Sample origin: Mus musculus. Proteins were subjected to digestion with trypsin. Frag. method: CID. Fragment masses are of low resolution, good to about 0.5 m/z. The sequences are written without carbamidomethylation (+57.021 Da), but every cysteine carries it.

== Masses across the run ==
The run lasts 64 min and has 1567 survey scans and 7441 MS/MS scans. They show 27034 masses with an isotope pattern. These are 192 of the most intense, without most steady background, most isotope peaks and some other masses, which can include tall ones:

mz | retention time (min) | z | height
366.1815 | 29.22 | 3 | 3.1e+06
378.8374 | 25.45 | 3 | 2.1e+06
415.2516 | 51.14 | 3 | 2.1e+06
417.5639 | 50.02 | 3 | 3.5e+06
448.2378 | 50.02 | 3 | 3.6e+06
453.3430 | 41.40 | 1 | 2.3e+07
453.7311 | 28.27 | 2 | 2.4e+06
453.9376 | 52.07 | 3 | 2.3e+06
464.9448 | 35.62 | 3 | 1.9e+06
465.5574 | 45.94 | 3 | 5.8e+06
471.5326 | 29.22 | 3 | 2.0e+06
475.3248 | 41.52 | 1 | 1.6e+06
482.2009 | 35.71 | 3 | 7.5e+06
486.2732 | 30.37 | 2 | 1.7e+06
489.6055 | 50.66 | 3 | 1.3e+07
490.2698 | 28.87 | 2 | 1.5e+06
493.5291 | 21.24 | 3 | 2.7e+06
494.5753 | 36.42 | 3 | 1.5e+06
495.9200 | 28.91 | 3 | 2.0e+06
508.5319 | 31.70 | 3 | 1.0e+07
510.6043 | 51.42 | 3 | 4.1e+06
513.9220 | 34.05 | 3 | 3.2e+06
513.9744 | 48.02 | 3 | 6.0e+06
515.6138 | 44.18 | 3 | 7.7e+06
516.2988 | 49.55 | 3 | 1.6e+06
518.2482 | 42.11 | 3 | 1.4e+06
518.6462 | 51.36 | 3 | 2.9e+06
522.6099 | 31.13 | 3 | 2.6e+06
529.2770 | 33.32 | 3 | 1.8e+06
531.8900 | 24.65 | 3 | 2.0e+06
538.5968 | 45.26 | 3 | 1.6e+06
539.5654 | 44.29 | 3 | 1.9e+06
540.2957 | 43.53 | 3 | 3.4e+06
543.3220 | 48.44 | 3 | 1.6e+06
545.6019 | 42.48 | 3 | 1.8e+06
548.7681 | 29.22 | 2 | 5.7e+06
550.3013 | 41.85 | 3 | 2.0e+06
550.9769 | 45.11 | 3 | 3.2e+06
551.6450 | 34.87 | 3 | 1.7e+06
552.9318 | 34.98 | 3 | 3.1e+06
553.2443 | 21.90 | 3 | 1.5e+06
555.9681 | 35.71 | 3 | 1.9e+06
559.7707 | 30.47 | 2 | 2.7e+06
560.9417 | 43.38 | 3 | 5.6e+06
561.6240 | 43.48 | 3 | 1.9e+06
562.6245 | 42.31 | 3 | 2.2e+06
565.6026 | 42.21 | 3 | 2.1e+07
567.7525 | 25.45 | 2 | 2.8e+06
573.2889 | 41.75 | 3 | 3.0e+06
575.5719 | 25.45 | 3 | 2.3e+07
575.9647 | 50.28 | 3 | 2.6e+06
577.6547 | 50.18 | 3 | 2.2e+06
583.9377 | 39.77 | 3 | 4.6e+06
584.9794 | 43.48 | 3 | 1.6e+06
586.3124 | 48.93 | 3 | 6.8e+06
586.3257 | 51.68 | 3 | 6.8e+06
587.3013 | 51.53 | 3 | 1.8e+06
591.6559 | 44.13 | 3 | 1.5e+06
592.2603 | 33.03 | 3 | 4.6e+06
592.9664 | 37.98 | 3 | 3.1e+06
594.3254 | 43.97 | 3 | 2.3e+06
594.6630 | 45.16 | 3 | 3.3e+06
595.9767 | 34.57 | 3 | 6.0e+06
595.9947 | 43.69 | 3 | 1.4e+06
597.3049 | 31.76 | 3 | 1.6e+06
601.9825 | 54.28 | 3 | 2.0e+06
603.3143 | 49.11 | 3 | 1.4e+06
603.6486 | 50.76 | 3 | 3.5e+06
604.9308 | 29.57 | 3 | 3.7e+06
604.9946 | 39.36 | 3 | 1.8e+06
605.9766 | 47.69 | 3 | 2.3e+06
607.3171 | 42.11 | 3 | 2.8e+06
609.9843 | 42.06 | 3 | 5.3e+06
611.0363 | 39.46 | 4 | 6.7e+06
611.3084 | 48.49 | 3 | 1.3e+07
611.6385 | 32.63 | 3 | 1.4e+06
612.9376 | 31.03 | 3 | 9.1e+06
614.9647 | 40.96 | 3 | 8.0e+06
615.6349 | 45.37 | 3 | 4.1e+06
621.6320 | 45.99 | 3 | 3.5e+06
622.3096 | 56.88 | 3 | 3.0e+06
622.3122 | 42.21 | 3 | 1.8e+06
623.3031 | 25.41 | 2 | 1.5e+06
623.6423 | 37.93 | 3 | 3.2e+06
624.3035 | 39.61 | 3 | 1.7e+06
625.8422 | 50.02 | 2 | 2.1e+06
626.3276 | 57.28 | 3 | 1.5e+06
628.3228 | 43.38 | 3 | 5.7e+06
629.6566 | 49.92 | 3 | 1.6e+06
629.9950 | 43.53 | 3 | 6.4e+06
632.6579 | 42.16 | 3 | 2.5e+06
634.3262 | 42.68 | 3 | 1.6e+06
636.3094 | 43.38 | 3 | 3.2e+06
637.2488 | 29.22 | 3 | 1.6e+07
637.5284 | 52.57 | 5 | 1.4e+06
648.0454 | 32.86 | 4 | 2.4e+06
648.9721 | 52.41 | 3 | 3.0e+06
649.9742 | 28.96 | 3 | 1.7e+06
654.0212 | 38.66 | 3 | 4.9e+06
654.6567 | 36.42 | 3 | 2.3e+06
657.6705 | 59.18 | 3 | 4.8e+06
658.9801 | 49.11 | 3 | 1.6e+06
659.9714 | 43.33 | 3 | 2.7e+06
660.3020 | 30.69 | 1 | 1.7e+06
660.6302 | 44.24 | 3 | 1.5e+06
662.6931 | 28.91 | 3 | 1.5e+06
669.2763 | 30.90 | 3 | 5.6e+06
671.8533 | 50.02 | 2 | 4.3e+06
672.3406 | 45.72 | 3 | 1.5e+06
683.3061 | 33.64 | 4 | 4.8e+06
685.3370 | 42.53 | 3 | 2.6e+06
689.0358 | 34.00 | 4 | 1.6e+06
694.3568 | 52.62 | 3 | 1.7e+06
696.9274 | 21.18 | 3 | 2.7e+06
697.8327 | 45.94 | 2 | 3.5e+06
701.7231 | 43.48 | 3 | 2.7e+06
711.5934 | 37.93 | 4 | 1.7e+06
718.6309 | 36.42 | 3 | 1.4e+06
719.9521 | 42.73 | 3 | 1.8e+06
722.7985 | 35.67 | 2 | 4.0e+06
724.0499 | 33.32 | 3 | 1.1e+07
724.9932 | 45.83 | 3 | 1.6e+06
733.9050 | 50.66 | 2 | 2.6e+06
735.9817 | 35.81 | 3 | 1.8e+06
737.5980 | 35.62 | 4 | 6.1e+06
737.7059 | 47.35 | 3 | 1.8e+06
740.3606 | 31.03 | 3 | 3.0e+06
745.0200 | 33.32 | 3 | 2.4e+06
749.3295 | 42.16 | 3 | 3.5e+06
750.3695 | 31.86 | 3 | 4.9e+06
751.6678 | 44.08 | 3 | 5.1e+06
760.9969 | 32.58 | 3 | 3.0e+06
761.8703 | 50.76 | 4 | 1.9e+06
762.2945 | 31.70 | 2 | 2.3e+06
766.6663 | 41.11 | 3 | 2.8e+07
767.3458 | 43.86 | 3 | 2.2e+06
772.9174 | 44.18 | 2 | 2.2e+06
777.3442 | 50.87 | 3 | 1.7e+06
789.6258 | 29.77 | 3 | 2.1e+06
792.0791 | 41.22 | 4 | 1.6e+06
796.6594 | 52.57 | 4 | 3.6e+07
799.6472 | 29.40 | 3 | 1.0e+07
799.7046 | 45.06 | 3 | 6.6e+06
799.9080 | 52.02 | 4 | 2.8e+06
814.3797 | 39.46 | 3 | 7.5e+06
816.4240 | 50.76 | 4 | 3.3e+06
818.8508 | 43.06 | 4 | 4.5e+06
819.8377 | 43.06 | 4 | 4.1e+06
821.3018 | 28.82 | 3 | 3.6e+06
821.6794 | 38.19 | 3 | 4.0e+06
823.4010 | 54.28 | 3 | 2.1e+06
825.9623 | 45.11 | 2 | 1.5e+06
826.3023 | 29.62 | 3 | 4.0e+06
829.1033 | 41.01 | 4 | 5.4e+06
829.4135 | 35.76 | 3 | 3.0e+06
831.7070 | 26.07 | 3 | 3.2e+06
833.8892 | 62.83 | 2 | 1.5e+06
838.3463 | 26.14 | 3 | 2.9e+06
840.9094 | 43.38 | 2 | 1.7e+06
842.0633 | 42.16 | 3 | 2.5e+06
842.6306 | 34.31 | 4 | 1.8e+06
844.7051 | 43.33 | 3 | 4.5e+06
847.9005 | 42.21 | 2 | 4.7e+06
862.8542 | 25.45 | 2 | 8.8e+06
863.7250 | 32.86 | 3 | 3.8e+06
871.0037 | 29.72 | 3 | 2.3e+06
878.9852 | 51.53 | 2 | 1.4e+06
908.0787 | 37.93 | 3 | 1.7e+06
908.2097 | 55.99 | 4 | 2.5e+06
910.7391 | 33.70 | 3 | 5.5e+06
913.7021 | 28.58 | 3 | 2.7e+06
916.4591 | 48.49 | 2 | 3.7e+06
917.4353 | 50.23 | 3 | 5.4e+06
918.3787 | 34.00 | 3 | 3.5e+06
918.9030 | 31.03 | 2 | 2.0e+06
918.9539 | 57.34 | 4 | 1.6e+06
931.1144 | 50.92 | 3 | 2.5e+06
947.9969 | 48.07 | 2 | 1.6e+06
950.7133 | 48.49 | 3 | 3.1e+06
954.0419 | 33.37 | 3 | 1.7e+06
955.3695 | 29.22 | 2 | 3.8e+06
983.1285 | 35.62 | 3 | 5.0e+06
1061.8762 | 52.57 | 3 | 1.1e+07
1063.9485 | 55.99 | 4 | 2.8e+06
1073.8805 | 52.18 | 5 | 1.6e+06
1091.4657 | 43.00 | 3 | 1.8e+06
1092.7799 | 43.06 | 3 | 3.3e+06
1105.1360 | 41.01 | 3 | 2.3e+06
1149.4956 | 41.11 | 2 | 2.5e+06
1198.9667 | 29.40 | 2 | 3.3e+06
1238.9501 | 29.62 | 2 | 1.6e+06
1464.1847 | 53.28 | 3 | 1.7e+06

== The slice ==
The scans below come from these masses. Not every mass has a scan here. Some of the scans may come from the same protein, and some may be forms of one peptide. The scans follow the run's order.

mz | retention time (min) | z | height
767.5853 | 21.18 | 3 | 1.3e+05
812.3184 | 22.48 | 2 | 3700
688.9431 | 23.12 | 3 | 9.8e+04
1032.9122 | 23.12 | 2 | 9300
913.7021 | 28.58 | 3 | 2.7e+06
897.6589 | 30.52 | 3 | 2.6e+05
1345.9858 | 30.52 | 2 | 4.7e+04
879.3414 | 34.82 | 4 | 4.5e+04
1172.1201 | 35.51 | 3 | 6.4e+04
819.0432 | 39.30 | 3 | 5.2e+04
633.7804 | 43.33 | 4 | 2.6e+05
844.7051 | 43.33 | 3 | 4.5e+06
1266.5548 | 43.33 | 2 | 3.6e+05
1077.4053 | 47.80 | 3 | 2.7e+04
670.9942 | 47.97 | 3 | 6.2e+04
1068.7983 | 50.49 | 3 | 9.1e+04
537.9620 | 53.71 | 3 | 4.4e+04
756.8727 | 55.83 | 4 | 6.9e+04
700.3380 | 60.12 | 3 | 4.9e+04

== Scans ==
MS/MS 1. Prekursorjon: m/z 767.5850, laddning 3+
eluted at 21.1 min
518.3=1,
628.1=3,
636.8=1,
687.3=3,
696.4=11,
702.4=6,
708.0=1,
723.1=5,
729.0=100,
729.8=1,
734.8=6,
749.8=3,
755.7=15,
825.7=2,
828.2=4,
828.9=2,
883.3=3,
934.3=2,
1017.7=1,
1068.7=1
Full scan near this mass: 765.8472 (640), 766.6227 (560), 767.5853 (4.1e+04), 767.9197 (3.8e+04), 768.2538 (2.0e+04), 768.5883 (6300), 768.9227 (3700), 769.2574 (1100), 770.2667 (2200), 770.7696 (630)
Top candidate: EHS[+79.9663]PDS[+79.9663]DTYHS[+79.9663]GDDKNEK [0.45] / EHS[+79.9663]PDS[+79.9663]DTY[+79.9663]HSGDDKNEK [0.25] / EHS[+79.9663]PDS[+79.9663]DT[+79.9663]YHSGDDKNEK [0.05]
Too few site-determining ions to place the modification firmly.
Protein: Zinc finger CCCH domain-containing protein 13 (Zc3h13, E9Q784), if the peptide is right
Explained peaks for the leading candidate:
687.3,y(11) 2+
828.2,y(13) 2+
883.3,b(14)-H2O 2+

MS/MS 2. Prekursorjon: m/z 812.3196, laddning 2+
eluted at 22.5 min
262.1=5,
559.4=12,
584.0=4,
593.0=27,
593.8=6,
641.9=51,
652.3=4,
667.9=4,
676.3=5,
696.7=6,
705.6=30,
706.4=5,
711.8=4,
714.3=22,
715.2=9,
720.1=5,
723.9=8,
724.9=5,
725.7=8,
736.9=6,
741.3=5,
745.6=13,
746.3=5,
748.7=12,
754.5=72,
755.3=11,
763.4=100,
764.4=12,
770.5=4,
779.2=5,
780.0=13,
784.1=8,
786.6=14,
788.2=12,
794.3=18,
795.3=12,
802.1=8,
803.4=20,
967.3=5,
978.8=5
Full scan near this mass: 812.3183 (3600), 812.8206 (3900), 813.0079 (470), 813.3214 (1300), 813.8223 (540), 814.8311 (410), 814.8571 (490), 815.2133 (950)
Top candidate: SSS[+79.9663]PGQHHS[+79.9663]PLSSR [0.80]
Protein: Zinc finger CCCH domain-containing protein 13 (Zc3h13, E9Q784), if the peptide is right
Explained peaks:
262.1,y(2)
559.4,y(5)
641.9,y(11) 2+
720.1,y(13)-H3PO4 2+
967.3,b(9)-H3PO4
725.7,y(12) 2+ or b(13) 2+
763.4,precursor-H3PO4 2+
803.4,precursor-H2O 2+

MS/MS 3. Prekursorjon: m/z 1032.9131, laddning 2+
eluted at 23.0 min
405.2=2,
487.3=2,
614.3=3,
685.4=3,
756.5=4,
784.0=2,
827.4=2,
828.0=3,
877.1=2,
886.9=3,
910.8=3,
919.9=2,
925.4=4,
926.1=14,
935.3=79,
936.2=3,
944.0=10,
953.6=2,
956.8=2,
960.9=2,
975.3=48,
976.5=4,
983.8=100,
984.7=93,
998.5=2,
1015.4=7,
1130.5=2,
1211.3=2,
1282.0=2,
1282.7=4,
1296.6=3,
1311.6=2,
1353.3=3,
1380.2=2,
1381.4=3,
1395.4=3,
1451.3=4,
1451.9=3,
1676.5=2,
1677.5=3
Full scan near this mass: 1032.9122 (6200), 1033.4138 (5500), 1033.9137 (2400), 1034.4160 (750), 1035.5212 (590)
Top candidate: SKGDS[+79.9663]DVS[+79.9663]DEEAAPQNKK [0.70] / S[+79.9663]KGDSDVS[+79.9663]DEEAAPQNKK [0.25]
Too few site-determining ions to place the modification firmly.
Protein: Zinc finger CCCH domain-containing protein 13 (Zc3h13, E9Q784)
Explained peaks for the leading candidate:
614.3,y(5)
685.4,y(6)
756.5,y(7)
1296.6,y(11)
1395.4,y(12)
1677.5,y(14)
925.4,y(16) 2+
1451.3,b(13)
1676.5,b(15)
1211.3,b(11)-H3PO4
1353.3,b(13)-H3PO4
910.8,b(17)-H3PO4 2+
983.8,precursor-H3PO4 2+

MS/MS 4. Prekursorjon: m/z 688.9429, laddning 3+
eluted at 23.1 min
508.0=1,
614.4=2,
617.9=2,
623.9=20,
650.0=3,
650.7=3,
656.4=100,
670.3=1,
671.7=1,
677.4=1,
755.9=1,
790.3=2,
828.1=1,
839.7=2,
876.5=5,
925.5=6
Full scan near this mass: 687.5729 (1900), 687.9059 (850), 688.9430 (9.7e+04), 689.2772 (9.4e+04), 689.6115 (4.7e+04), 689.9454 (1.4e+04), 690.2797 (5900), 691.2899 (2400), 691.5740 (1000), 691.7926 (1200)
Top candidate: SKGDS[+79.9663]DVS[+79.9663]DEEAAPQNKK [0.85]
Protein: Zinc finger CCCH domain-containing protein 13 (Zc3h13, E9Q784)
Explained peaks:
614.4,y(5)
925.5,y(16) 2+
876.5,y(16)-H3PO4 2+
656.4,precursor-H3PO4 3+

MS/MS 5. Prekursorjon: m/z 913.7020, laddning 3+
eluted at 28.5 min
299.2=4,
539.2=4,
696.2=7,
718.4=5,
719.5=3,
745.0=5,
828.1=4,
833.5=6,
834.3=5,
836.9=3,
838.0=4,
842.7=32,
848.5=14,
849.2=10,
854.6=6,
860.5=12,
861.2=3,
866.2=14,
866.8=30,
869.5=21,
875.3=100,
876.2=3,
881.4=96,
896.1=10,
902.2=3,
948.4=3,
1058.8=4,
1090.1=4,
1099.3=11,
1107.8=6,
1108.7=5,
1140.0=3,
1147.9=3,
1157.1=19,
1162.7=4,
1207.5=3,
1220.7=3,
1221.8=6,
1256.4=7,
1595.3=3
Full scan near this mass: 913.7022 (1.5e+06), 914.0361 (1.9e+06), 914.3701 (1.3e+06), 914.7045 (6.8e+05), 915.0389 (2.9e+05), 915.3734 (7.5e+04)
Top candidate: NLAKPGVTSTS[+79.9663]DS[+79.9663]EDEDDQEGEKK [0.40] / NLAKPGVTS[+79.9663]TSDS[+79.9663]EDEDDQEGEKK [0.20] / NLAKPGVT[+79.9663]STSDS[+79.9663]EDEDDQEGEKK [0.10] / NLAKPGVTST[+79.9663]SDS[+79.9663]EDEDDQEGEKK [0.05]
Too few site-determining ions to place the modification firmly.
Protein: PC4 and SFRS1-interacting protein (Psip1, Q99JF8), if the peptide is right
Explained peaks for the leading candidate:
718.4,y(6)
833.5,y(7)
948.4,y(8)
539.2,y(9) 2+
745.0,y(12) 2+
1157.1,y(20) 2+
1256.4,y(22) 2+
299.2,b(3)
896.1,b(16) 2+
1140.0,b(20) 2+
696.2,y(12)-H3PO4 2+
836.9,y(14)-H3PO4 2+
1099.3,y(19)-H2O 2+
1107.8,y(20)-H3PO4 2+
1147.9,y(20)-H2O 2+
1207.5,y(22)-H3PO4 2+
881.4,precursor-H3PO4 3+
719.5,y(6) M+1

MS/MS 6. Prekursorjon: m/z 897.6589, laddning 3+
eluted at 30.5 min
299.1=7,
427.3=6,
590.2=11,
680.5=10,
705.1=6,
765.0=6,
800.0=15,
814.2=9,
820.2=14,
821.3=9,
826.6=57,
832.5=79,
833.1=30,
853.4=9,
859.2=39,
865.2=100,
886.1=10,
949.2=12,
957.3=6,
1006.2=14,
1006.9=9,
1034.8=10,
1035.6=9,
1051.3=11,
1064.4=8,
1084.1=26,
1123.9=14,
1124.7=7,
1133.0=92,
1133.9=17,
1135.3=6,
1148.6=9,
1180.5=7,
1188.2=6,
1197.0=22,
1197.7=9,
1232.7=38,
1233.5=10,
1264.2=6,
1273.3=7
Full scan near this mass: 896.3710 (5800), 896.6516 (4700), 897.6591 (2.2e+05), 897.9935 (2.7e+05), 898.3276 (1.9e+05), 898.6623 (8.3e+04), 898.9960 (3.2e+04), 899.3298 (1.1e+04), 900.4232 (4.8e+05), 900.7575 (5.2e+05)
Top candidate: NLAKPGVTS[+79.9663]TS[+79.9663]DS[+79.9663]EDEDDQEGEK [0.25] / NLAKPGVT[+79.9663]STS[+79.9663]DS[+79.9663]EDEDDQEGEK [0.10] / NLAKPGVTST[+79.9663]S[+79.9663]DS[+79.9663]EDEDDQEGEK [0.10] / NLAKPGVTS[+79.9663]T[+79.9663]SDS[+79.9663]EDEDDQEGEK [0.10]
Too few site-determining ions to place the modification firmly.
Protein: PC4 and SFRS1-interacting protein (Psip1, Q99JF8), if the peptide is right
Explained peaks for the leading candidate:
590.2,y(5)
705.1,y(6)
820.2,y(7)
949.2,y(8)
1064.4,y(9)
1006.2,y(16) 2+
1133.0,y(19) 2+
1197.0,y(20) 2+
1232.7,y(21) 2+
299.1,b(3)
427.3,b(4)
814.2,b(14) 2+
1051.3,b(18) 2+
1273.3,b(22) 2+
957.3,y(16)-H3PO4 2+
1035.6,y(18)-H3PO4 2+
1123.9,y(19)-H2O 2+
765.0,b(14)-H3PO4 2+
680.5,b(7) or y(11) 2+
1084.1,y(18) 2+ or y(19)-H3PO4 2+
865.2,precursor-H3PO4 3+
821.3,y(7) M+1

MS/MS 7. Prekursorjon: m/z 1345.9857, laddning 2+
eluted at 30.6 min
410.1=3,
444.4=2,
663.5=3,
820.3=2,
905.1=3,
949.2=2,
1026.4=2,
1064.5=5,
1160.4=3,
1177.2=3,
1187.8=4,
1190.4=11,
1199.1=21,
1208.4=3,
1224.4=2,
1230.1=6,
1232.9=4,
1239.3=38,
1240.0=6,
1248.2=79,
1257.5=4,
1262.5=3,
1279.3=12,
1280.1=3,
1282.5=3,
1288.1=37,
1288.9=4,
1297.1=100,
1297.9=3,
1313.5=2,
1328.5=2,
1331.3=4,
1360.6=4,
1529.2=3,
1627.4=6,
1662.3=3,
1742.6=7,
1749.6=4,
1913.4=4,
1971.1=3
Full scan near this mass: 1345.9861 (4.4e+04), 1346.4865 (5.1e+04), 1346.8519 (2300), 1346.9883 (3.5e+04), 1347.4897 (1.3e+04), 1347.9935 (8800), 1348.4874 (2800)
Top candidate: NLAKPGVTS[+79.9663]TS[+79.9663]DS[+79.9663]EDEDDQEGEK [0.20] / NLAKPGVT[+79.9663]S[+79.9663]TSDS[+79.9663]EDEDDQEGEK [0.15] / NLAKPGVTS[+79.9663]T[+79.9663]SDS[+79.9663]EDEDDQEGEK [0.15] / NLAKPGVT[+79.9663]STS[+79.9663]DS[+79.9663]EDEDDQEGEK [0.05]
Too few site-determining ions to place the modification firmly.
Protein: PC4 and SFRS1-interacting protein (Psip1, Q99JF8), if the peptide is right
Explained peaks for the leading candidate:
820.3,y(7)
949.2,y(8)
1064.5,y(9)
1360.6,y(11)
1331.3,b(12)
1627.4,b(14)
1742.6,b(15)
1208.4,b(21) 2+
1262.5,y(11)-H3PO4
1913.4,y(16)-H3PO4
1240.0,y(22)-H3PO4 2+
410.1,b(4)-NH3
663.5,b(7)-NH3
1313.5,b(12)-H2O
1297.1,precursor-H3PO4 2+

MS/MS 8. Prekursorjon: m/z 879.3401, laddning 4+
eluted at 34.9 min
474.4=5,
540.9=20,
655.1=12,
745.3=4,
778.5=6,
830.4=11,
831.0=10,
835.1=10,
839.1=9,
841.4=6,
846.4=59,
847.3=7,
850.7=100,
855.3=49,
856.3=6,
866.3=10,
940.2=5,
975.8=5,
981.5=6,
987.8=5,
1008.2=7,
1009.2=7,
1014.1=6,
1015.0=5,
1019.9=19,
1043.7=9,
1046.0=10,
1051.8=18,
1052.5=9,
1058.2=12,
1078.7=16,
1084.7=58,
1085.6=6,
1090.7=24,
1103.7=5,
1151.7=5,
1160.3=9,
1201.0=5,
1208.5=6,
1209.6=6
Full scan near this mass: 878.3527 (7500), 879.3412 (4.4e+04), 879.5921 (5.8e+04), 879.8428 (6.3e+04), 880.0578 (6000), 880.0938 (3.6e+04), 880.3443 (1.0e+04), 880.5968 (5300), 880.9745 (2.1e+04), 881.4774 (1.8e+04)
Top candidate: EGEAAGGDHETES[+79.9663]TS[+79.9663]DKETDIDDRYGDLDAR [0.15] / EGEAAGGDHETES[+79.9663]TSDKET[+79.9663]DIDDRYGDLDAR [0.15] / EGEAAGGDHETESTS[+79.9663]DKET[+79.9663]DIDDRYGDLDAR [0.10] / EGEAAGGDHET[+79.9663]ESTS[+79.9663]DKETDIDDRYGDLDAR [0.10]
Too few site-determining ions to place the modification firmly.
Protein: Phosphatidate cytidylyltransferase 1 (Cds1, P98191), if the peptide is right
Explained peaks for the leading candidate:
474.4,y(4)
540.9,y(9) 2+
655.1,y(11) 2+
1019.9,y(26) 3+
1043.7,y(27) 3+
1160.3,b(21) 2+
850.7,b(23) 3+
1090.7,b(29) 3+
855.3,precursor-H3PO4 4+

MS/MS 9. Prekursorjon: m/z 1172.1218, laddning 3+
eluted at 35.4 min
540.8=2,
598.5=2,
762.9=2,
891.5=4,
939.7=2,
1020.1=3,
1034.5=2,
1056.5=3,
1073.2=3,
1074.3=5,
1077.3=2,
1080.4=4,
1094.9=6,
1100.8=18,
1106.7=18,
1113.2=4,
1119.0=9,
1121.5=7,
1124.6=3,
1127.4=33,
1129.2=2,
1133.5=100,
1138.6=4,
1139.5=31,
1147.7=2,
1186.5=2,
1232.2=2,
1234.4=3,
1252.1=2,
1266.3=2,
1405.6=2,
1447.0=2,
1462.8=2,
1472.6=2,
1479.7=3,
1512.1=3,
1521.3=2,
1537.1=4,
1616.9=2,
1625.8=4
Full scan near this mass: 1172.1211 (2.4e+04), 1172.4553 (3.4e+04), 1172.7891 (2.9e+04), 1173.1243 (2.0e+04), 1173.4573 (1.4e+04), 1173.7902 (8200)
Top candidate: EGEAAGGDHET[+79.9663]ES[+79.9663]TSDKETDIDDRYGDLDAR [0.20] / EGEAAGGDHET[+79.9663]ESTS[+79.9663]DKETDIDDRYGDLDAR [0.20] / EGEAAGGDHETES[+79.9663]TS[+79.9663]DKETDIDDRYGDLDAR [0.15] / EGEAAGGDHETEST[+79.9663]S[+79.9663]DKETDIDDRYGDLDAR [0.10]
Too few site-determining ions to place the modification firmly.
Protein: Phosphatidate cytidylyltransferase 1 (Cds1, P98191), if the peptide is right
Explained peaks for the leading candidate:
1080.4,y(9)
762.9,y(13) 2+
891.5,y(15) 2+
1129.2,y(30) 3+
1521.3,b(27) 2+
1094.9,b(20)-H2O 2+
1512.1,b(27)-H2O 2+
1139.5,precursor-H3PO4 3+

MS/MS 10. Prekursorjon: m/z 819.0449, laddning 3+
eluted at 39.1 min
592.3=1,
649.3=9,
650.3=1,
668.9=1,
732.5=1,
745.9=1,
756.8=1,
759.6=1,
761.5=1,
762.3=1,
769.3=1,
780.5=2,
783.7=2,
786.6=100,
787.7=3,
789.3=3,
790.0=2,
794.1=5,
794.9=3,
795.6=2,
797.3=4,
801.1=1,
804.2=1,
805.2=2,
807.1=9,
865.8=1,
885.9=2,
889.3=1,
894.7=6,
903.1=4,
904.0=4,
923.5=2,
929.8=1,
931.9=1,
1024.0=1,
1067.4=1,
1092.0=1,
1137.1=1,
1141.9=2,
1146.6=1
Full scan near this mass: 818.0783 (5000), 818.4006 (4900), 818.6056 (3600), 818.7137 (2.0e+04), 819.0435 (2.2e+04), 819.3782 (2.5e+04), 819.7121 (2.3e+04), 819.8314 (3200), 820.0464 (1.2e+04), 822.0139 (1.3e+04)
Top candidate: EFMPKPVNMSSTDANGVGPSSSSK at M+1 [0.55] / EFMPKPVNMSSTDAN[+0.9840]GVGPSSSSK [0.25]
Deamidation and a 13C precursor both add about 1 Da.
Protein: Endophilin-A3 (Sh3gl3, Q62421), if the peptide is right
Explained peaks for the leading candidate:
649.3,y(7)
650.3,y(7) M+1

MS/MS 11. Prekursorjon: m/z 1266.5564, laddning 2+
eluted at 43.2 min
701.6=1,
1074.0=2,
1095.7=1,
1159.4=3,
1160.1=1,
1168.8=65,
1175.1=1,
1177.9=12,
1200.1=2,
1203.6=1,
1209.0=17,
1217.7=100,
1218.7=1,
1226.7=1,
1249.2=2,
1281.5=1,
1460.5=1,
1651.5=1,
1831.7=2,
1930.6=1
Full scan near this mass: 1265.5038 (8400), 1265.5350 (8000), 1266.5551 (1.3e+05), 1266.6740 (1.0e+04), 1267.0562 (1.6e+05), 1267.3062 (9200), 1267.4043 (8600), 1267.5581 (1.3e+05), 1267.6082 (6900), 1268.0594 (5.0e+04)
Top candidate: LQRPKEES[+79.9663]S[+79.9663]EDENEVSNILR [0.45] / LQRPKEESS[+79.9663]EDENEVS[+79.9663]NILR [0.05] / LQRPKEES[+79.9663]SEDENEVS[+79.9663]NILR [0.05]
Too few site-determining ions to place the modification firmly.
Protein: OTU domain-containing protein 4 (Otud4, B2RRE7), if the peptide is right
Explained peaks for the leading candidate:
1831.7,b(14)
1074.0,b(18)-H3PO4 2+
1217.7,precursor-H3PO4 2+

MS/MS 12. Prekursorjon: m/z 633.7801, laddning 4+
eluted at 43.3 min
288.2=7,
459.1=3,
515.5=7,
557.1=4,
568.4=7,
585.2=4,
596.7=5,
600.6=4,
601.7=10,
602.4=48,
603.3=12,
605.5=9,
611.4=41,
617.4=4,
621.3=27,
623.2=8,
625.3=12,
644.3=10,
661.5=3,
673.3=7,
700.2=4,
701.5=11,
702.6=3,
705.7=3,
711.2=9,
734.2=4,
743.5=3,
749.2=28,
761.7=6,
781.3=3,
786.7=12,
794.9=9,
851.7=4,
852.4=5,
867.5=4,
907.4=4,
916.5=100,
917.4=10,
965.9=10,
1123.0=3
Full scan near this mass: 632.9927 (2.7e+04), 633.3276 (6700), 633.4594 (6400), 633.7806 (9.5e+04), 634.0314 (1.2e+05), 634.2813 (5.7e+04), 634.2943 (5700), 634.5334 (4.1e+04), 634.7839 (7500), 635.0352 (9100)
Top candidate: LQRPKEES[+79.9663]S[+79.9663]EDENEVSNILR [0.99]
Protein: OTU domain-containing protein 4 (Otud4, B2RRE7)
Explained peaks:
288.2,y(2)
515.5,y(4)
602.4,y(5)
701.5,y(6)
794.9,b(12) 2+
916.5,b(14) 2+
611.4,b(14) 3+
965.9,b(15) 2+
644.3,b(15) 3+
1123.0,b(18) 2+
749.2,b(18) 3+
867.5,b(14)-H3PO4 2+
907.4,b(14)-H2O 2+
786.7,b(19) 3+ or b(12)-NH3 2+
603.3,y(5) M+1
702.6,y(6) M+1

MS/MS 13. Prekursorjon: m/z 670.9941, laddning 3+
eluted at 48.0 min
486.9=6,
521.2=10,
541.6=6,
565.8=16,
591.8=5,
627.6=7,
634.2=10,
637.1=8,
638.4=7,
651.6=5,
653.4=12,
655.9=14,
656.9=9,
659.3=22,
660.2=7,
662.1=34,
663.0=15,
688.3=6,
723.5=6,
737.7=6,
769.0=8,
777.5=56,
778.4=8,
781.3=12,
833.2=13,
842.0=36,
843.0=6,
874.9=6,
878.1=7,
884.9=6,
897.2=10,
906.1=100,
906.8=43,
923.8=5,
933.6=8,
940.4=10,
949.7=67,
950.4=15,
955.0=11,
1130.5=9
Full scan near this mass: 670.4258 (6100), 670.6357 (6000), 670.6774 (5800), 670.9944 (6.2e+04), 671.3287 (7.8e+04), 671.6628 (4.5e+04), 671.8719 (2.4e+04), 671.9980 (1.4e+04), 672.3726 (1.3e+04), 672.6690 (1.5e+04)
Top candidate: ISGAEGTKLDEEFLNMEK [0.90]
Protein: Endophilin-A3 (Sh3gl3, Q62421)
Explained peaks:
521.2,y(4)
634.2,y(5)
781.3,y(6)
777.5,y(13) 2+
842.0,y(14) 2+
906.1,y(16) 2+
949.7,y(17) 2+
486.9,b(10) 2+
940.4,y(17)-H2O 2+

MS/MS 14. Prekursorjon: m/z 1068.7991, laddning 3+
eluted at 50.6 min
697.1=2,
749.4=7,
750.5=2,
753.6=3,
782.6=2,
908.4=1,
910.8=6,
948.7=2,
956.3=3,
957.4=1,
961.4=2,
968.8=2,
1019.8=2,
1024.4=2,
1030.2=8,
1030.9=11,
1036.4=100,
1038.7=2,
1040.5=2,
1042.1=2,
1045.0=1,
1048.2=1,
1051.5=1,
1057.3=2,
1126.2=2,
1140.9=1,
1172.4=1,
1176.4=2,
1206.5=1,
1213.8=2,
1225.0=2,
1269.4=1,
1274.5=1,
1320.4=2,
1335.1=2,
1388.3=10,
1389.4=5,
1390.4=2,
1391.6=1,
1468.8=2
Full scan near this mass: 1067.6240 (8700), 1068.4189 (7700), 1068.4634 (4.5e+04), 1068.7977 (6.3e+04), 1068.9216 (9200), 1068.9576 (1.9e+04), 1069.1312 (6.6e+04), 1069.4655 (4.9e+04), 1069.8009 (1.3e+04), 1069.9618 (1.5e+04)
Top candidate: RLSENNCS[+79.9663]LDDWEIGAGHLSSSAFNSEK at M+1 [0.40] / RLS[+79.9663]ENNCSLDDWEIGAGHLSSSAFNSEK at M+1 [0.25]
Too few site-determining ions to place the modification firmly.
Protein: LIM domain and actin-binding protein 1 (Lima1, Q9ERG0), if the peptide is right
Explained peaks for the leading candidate:
910.8,y(17) 2+

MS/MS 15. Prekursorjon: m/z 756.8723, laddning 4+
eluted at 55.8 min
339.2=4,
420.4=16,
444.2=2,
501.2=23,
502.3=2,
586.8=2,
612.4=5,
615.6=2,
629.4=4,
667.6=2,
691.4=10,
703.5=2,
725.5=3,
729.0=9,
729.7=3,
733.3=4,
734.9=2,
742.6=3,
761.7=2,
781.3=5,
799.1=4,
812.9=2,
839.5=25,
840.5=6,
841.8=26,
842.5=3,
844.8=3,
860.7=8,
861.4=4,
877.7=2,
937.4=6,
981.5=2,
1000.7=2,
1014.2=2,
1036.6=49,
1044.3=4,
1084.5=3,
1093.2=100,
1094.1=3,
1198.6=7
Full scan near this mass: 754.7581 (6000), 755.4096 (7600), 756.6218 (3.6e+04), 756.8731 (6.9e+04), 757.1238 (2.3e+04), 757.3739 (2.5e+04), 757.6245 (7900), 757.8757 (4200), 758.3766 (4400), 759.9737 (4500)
Top candidate: LRS[+79.9663]FSMQDLTLIRDEDALPLQGPDGR at M+1 [0.45] / LRSFS[+79.9663]MQDLTLIRDEDALPLQGPDGR at M+1 [0.30] / LRSFSMQDLT[+79.9663]LIRDEDALPLQGPDGR at M+1 [0.15]
Too few site-determining ions to place the modification firmly.
Protein: Receptor expression-enhancing protein 2 (Reep2, Q8VCD6)
Explained peaks for the leading candidate:
444.2,y(4)
501.2,y(5)
629.4,y(6)
742.6,y(7)
839.5,y(8)
420.4,y(8) 2+
1036.6,b(17) 2+
691.4,b(17) 3+
1093.2,b(18) 2+
841.8,b(21) 3+
612.4,y(6)-NH3
725.5,y(7)-NH3
339.2,b(3)-H3PO4
1044.3,b(18)-H3PO4 2+
729.0,b(19)-H3PO4 3+ or b(18) 3+
502.3,y(5) M+1
840.5,y(8) M+1

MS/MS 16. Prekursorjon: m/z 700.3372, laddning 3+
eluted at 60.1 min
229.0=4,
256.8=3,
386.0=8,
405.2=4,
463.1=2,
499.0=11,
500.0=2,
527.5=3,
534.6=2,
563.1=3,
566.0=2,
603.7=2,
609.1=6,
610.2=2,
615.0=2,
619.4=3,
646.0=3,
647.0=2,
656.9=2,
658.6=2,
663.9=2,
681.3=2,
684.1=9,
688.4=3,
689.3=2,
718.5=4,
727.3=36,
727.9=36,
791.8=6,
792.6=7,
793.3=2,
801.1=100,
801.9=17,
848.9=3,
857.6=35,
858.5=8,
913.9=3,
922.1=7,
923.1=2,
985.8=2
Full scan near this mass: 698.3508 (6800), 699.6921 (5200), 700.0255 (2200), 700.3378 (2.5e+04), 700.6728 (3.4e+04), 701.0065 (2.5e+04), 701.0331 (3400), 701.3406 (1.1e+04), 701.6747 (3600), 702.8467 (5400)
Top candidate: unidentified

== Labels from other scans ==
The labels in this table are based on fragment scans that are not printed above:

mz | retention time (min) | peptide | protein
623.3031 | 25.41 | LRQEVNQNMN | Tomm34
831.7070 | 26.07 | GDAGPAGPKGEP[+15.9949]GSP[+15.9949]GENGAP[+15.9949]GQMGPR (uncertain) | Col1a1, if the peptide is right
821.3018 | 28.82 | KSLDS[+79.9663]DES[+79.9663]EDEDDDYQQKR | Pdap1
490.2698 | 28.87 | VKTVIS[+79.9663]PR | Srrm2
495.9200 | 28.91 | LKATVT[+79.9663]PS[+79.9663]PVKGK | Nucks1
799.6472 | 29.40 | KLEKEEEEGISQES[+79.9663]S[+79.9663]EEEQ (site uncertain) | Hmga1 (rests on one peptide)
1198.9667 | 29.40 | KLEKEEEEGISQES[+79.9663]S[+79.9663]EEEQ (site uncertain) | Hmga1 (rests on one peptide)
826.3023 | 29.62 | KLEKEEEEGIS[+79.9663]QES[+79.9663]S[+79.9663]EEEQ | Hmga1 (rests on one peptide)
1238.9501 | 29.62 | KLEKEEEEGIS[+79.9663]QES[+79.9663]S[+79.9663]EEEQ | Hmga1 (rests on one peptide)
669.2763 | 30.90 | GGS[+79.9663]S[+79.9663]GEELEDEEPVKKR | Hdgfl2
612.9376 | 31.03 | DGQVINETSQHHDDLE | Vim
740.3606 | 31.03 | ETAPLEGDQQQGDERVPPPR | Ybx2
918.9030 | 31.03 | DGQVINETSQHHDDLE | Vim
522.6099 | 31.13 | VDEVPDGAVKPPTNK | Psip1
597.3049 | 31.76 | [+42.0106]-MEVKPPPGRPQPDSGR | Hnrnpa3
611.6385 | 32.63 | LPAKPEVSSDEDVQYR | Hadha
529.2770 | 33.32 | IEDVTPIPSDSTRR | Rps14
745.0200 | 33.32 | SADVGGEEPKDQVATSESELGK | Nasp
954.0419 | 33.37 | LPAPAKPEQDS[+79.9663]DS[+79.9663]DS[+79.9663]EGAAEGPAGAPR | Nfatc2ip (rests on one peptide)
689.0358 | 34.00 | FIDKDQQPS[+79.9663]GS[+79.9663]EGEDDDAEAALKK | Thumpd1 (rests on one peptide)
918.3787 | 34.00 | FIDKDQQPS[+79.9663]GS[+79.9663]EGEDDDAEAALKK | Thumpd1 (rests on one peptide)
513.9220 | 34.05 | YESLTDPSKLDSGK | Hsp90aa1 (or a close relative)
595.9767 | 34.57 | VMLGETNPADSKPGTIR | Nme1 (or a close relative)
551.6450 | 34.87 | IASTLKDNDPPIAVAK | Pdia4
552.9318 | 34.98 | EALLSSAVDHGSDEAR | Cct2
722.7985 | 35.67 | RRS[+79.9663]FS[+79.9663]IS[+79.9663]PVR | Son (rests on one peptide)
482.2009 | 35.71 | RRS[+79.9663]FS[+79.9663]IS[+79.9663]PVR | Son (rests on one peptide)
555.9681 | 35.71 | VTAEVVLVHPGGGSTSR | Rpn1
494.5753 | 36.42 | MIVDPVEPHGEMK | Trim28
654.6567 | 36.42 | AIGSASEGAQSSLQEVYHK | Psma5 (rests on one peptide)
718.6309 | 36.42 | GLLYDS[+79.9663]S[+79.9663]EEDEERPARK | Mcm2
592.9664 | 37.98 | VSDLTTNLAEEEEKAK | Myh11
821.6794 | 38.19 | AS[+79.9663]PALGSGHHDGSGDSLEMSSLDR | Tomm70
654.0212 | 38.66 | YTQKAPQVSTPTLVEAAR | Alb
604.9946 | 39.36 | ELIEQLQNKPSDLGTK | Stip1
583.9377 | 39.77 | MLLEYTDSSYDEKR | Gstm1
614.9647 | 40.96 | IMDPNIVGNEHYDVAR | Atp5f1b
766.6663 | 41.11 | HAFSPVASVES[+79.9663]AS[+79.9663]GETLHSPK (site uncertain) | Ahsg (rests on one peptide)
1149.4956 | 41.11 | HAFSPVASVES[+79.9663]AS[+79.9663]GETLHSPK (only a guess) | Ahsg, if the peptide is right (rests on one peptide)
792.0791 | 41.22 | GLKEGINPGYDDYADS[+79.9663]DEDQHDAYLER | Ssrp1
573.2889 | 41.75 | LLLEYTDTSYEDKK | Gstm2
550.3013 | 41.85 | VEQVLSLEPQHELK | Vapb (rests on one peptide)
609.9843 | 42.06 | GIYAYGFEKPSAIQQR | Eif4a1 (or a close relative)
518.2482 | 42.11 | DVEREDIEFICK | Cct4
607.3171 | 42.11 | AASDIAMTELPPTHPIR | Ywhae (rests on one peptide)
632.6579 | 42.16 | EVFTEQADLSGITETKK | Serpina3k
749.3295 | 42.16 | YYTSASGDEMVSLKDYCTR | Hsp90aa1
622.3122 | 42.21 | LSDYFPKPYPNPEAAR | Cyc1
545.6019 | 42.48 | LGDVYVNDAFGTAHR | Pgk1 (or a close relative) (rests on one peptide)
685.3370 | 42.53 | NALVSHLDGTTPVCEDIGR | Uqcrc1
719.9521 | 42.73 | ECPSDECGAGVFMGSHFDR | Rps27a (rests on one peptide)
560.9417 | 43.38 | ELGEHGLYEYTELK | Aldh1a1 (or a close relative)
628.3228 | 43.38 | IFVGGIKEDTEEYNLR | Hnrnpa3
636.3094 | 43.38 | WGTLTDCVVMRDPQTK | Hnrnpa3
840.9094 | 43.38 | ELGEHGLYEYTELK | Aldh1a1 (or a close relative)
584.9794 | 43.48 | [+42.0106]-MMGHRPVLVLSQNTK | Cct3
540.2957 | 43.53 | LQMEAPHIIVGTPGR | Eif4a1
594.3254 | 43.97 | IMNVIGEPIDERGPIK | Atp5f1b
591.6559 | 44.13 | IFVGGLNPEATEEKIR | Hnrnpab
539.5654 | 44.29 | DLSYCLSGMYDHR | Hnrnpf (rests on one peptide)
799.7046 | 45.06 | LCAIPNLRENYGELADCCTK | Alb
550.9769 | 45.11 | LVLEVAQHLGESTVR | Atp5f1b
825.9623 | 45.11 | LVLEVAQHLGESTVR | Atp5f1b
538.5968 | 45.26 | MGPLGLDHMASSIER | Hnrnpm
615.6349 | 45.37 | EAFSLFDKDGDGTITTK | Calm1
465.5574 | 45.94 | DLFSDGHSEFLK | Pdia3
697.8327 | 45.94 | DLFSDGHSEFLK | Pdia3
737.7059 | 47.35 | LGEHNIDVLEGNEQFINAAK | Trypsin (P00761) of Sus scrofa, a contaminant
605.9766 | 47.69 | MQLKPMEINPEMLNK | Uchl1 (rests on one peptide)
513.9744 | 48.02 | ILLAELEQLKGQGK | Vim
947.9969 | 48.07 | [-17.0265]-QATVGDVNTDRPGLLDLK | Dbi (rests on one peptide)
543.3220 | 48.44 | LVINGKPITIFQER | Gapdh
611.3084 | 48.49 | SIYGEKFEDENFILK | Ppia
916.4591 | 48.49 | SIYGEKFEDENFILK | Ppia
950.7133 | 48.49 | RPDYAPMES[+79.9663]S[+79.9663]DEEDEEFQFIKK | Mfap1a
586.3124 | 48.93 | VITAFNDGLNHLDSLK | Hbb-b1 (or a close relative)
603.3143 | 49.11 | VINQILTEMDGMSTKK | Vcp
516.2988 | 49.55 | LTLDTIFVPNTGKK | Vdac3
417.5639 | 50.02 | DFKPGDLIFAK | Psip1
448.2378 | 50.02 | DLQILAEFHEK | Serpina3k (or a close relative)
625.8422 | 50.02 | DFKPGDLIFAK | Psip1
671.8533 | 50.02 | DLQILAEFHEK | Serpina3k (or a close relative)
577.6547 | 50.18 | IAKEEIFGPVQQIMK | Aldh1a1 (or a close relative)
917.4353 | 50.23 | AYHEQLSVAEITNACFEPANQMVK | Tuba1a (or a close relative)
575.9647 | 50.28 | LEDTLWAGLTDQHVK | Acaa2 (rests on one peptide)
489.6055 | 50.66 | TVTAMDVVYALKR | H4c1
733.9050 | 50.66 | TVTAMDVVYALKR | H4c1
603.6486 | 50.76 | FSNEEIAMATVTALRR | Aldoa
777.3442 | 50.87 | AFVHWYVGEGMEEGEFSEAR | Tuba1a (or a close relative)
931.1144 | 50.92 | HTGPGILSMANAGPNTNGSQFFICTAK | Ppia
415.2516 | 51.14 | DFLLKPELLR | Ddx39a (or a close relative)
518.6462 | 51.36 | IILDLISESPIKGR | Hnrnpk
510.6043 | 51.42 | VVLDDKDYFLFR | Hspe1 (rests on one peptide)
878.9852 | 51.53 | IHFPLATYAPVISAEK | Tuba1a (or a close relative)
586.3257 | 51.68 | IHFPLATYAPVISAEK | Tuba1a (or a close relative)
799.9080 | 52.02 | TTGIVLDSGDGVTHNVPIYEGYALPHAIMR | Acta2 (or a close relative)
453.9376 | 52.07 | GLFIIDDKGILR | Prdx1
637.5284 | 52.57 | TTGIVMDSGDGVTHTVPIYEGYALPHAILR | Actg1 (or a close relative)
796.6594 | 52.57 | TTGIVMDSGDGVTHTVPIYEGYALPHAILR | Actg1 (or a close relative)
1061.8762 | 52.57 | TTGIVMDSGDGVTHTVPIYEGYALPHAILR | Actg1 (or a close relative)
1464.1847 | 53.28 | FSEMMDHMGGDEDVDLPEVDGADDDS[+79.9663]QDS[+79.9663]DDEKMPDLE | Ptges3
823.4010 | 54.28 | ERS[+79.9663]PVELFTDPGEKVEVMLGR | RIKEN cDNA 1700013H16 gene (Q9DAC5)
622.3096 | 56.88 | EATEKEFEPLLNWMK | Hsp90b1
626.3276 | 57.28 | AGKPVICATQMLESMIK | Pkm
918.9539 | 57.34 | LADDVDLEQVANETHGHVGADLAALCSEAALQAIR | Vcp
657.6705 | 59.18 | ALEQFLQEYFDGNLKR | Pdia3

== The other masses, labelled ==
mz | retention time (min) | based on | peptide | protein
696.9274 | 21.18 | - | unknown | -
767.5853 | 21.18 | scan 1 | EHS[+79.9663]PDS[+79.9663]DTYHS[+79.9663]GDDKNEK (only a guess) | Zc3h13, if the peptide is right
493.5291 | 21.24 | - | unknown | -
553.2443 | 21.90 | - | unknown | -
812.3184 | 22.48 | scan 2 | SSS[+79.9663]PGQHHS[+79.9663]PLSSR (uncertain) | Zc3h13, if the peptide is right
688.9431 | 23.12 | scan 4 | SKGDS[+79.9663]DVS[+79.9663]DEEAAPQNKK | Zc3h13
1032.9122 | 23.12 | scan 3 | SKGDS[+79.9663]DVS[+79.9663]DEEAAPQNKK (site uncertain) | Zc3h13
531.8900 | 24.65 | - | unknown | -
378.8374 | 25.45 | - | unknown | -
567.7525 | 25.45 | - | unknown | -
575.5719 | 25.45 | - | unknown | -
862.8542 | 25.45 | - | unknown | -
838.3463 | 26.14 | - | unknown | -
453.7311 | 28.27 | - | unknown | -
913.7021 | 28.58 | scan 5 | NLAKPGVTSTS[+79.9663]DS[+79.9663]EDEDDQEGEKK (only a guess) | Psip1, if the peptide is right
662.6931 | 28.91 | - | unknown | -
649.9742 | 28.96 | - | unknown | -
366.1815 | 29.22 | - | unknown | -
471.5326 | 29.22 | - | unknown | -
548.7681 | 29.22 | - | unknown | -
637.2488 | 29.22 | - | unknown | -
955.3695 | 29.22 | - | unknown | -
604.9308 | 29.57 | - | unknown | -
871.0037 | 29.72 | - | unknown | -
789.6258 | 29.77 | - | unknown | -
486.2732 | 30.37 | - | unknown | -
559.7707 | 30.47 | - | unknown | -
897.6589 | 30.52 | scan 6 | NLAKPGVTS[+79.9663]TS[+79.9663]DS[+79.9663]EDEDDQEGEK (only a guess) | Psip1, if the peptide is right
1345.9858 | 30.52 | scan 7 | NLAKPGVTS[+79.9663]TS[+79.9663]DS[+79.9663]EDEDDQEGEK (only a guess) | Psip1, if the peptide is right
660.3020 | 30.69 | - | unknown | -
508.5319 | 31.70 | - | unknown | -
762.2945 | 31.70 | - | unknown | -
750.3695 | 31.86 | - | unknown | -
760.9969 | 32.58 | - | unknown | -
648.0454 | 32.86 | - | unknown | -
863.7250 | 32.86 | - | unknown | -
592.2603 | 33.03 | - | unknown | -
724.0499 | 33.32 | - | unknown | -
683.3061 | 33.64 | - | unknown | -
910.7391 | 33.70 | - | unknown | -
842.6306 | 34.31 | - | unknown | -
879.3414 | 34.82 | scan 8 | EGEAAGGDHETES[+79.9663]TS[+79.9663]DKETDIDDRYGDLDAR (only a guess) | Cds1, if the peptide is right
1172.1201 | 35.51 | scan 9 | EGEAAGGDHET[+79.9663]ES[+79.9663]TSDKETDIDDRYGDLDAR (only a guess) | Cds1, if the peptide is right
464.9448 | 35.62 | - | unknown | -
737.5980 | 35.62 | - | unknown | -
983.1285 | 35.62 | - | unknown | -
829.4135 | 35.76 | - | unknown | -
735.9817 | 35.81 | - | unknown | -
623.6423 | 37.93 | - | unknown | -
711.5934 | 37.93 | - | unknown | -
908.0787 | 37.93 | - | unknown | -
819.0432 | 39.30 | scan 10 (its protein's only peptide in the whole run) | EFMPKPVNMSSTDANGVGPSSSSK at M+1 (uncertain) | Sh3gl3, if the peptide is right (rests on one peptide)
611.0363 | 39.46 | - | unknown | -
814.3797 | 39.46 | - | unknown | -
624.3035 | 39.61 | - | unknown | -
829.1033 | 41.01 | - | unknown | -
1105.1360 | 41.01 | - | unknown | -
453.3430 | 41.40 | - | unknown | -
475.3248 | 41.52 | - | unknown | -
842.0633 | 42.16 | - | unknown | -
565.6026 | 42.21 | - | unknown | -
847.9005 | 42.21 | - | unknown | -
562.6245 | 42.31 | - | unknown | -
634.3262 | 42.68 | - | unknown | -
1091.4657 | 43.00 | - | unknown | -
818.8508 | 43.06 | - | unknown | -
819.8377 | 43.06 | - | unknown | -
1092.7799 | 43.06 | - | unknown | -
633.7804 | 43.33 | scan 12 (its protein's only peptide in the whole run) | LQRPKEES[+79.9663]S[+79.9663]EDENEVSNILR | Otud4 (rests on one peptide)
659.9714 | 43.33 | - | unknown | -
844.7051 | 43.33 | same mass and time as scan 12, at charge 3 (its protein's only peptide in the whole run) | LQRPKEES[+79.9663]S[+79.9663]EDENEVSNILR | Otud4 (rests on one peptide)
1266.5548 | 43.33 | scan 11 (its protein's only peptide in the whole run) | LQRPKEES[+79.9663]S[+79.9663]EDENEVSNILR (only a guess) | Otud4, if the peptide is right (rests on one peptide)
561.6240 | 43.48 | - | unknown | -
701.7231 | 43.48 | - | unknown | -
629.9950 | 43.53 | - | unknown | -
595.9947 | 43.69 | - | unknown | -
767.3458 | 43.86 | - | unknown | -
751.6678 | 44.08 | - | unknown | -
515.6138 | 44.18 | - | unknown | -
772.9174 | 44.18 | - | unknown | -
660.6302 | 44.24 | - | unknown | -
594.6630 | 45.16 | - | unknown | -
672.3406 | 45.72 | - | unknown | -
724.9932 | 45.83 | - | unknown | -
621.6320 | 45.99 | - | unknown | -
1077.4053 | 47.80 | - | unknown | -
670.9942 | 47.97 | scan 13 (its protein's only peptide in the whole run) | ISGAEGTKLDEEFLNMEK | Sh3gl3 (rests on one peptide)
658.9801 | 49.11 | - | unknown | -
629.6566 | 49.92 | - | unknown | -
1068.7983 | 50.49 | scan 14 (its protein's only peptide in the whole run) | RLSENNCS[+79.9663]LDDWEIGAGHLSSSAFNSEK at M+1 (only a guess) | Lima1, if the peptide is right (rests on one peptide)
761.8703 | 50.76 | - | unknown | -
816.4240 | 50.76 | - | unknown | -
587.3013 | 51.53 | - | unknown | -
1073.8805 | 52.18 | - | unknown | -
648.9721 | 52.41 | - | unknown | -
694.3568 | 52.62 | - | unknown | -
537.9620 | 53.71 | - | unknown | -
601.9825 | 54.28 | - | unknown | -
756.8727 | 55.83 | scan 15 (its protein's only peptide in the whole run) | LRS[+79.9663]FSMQDLTLIRDEDALPLQGPDGR at M+1 (site uncertain) | Reep2 (rests on one peptide)
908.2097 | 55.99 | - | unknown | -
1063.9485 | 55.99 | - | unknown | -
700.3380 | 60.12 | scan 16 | unknown | -
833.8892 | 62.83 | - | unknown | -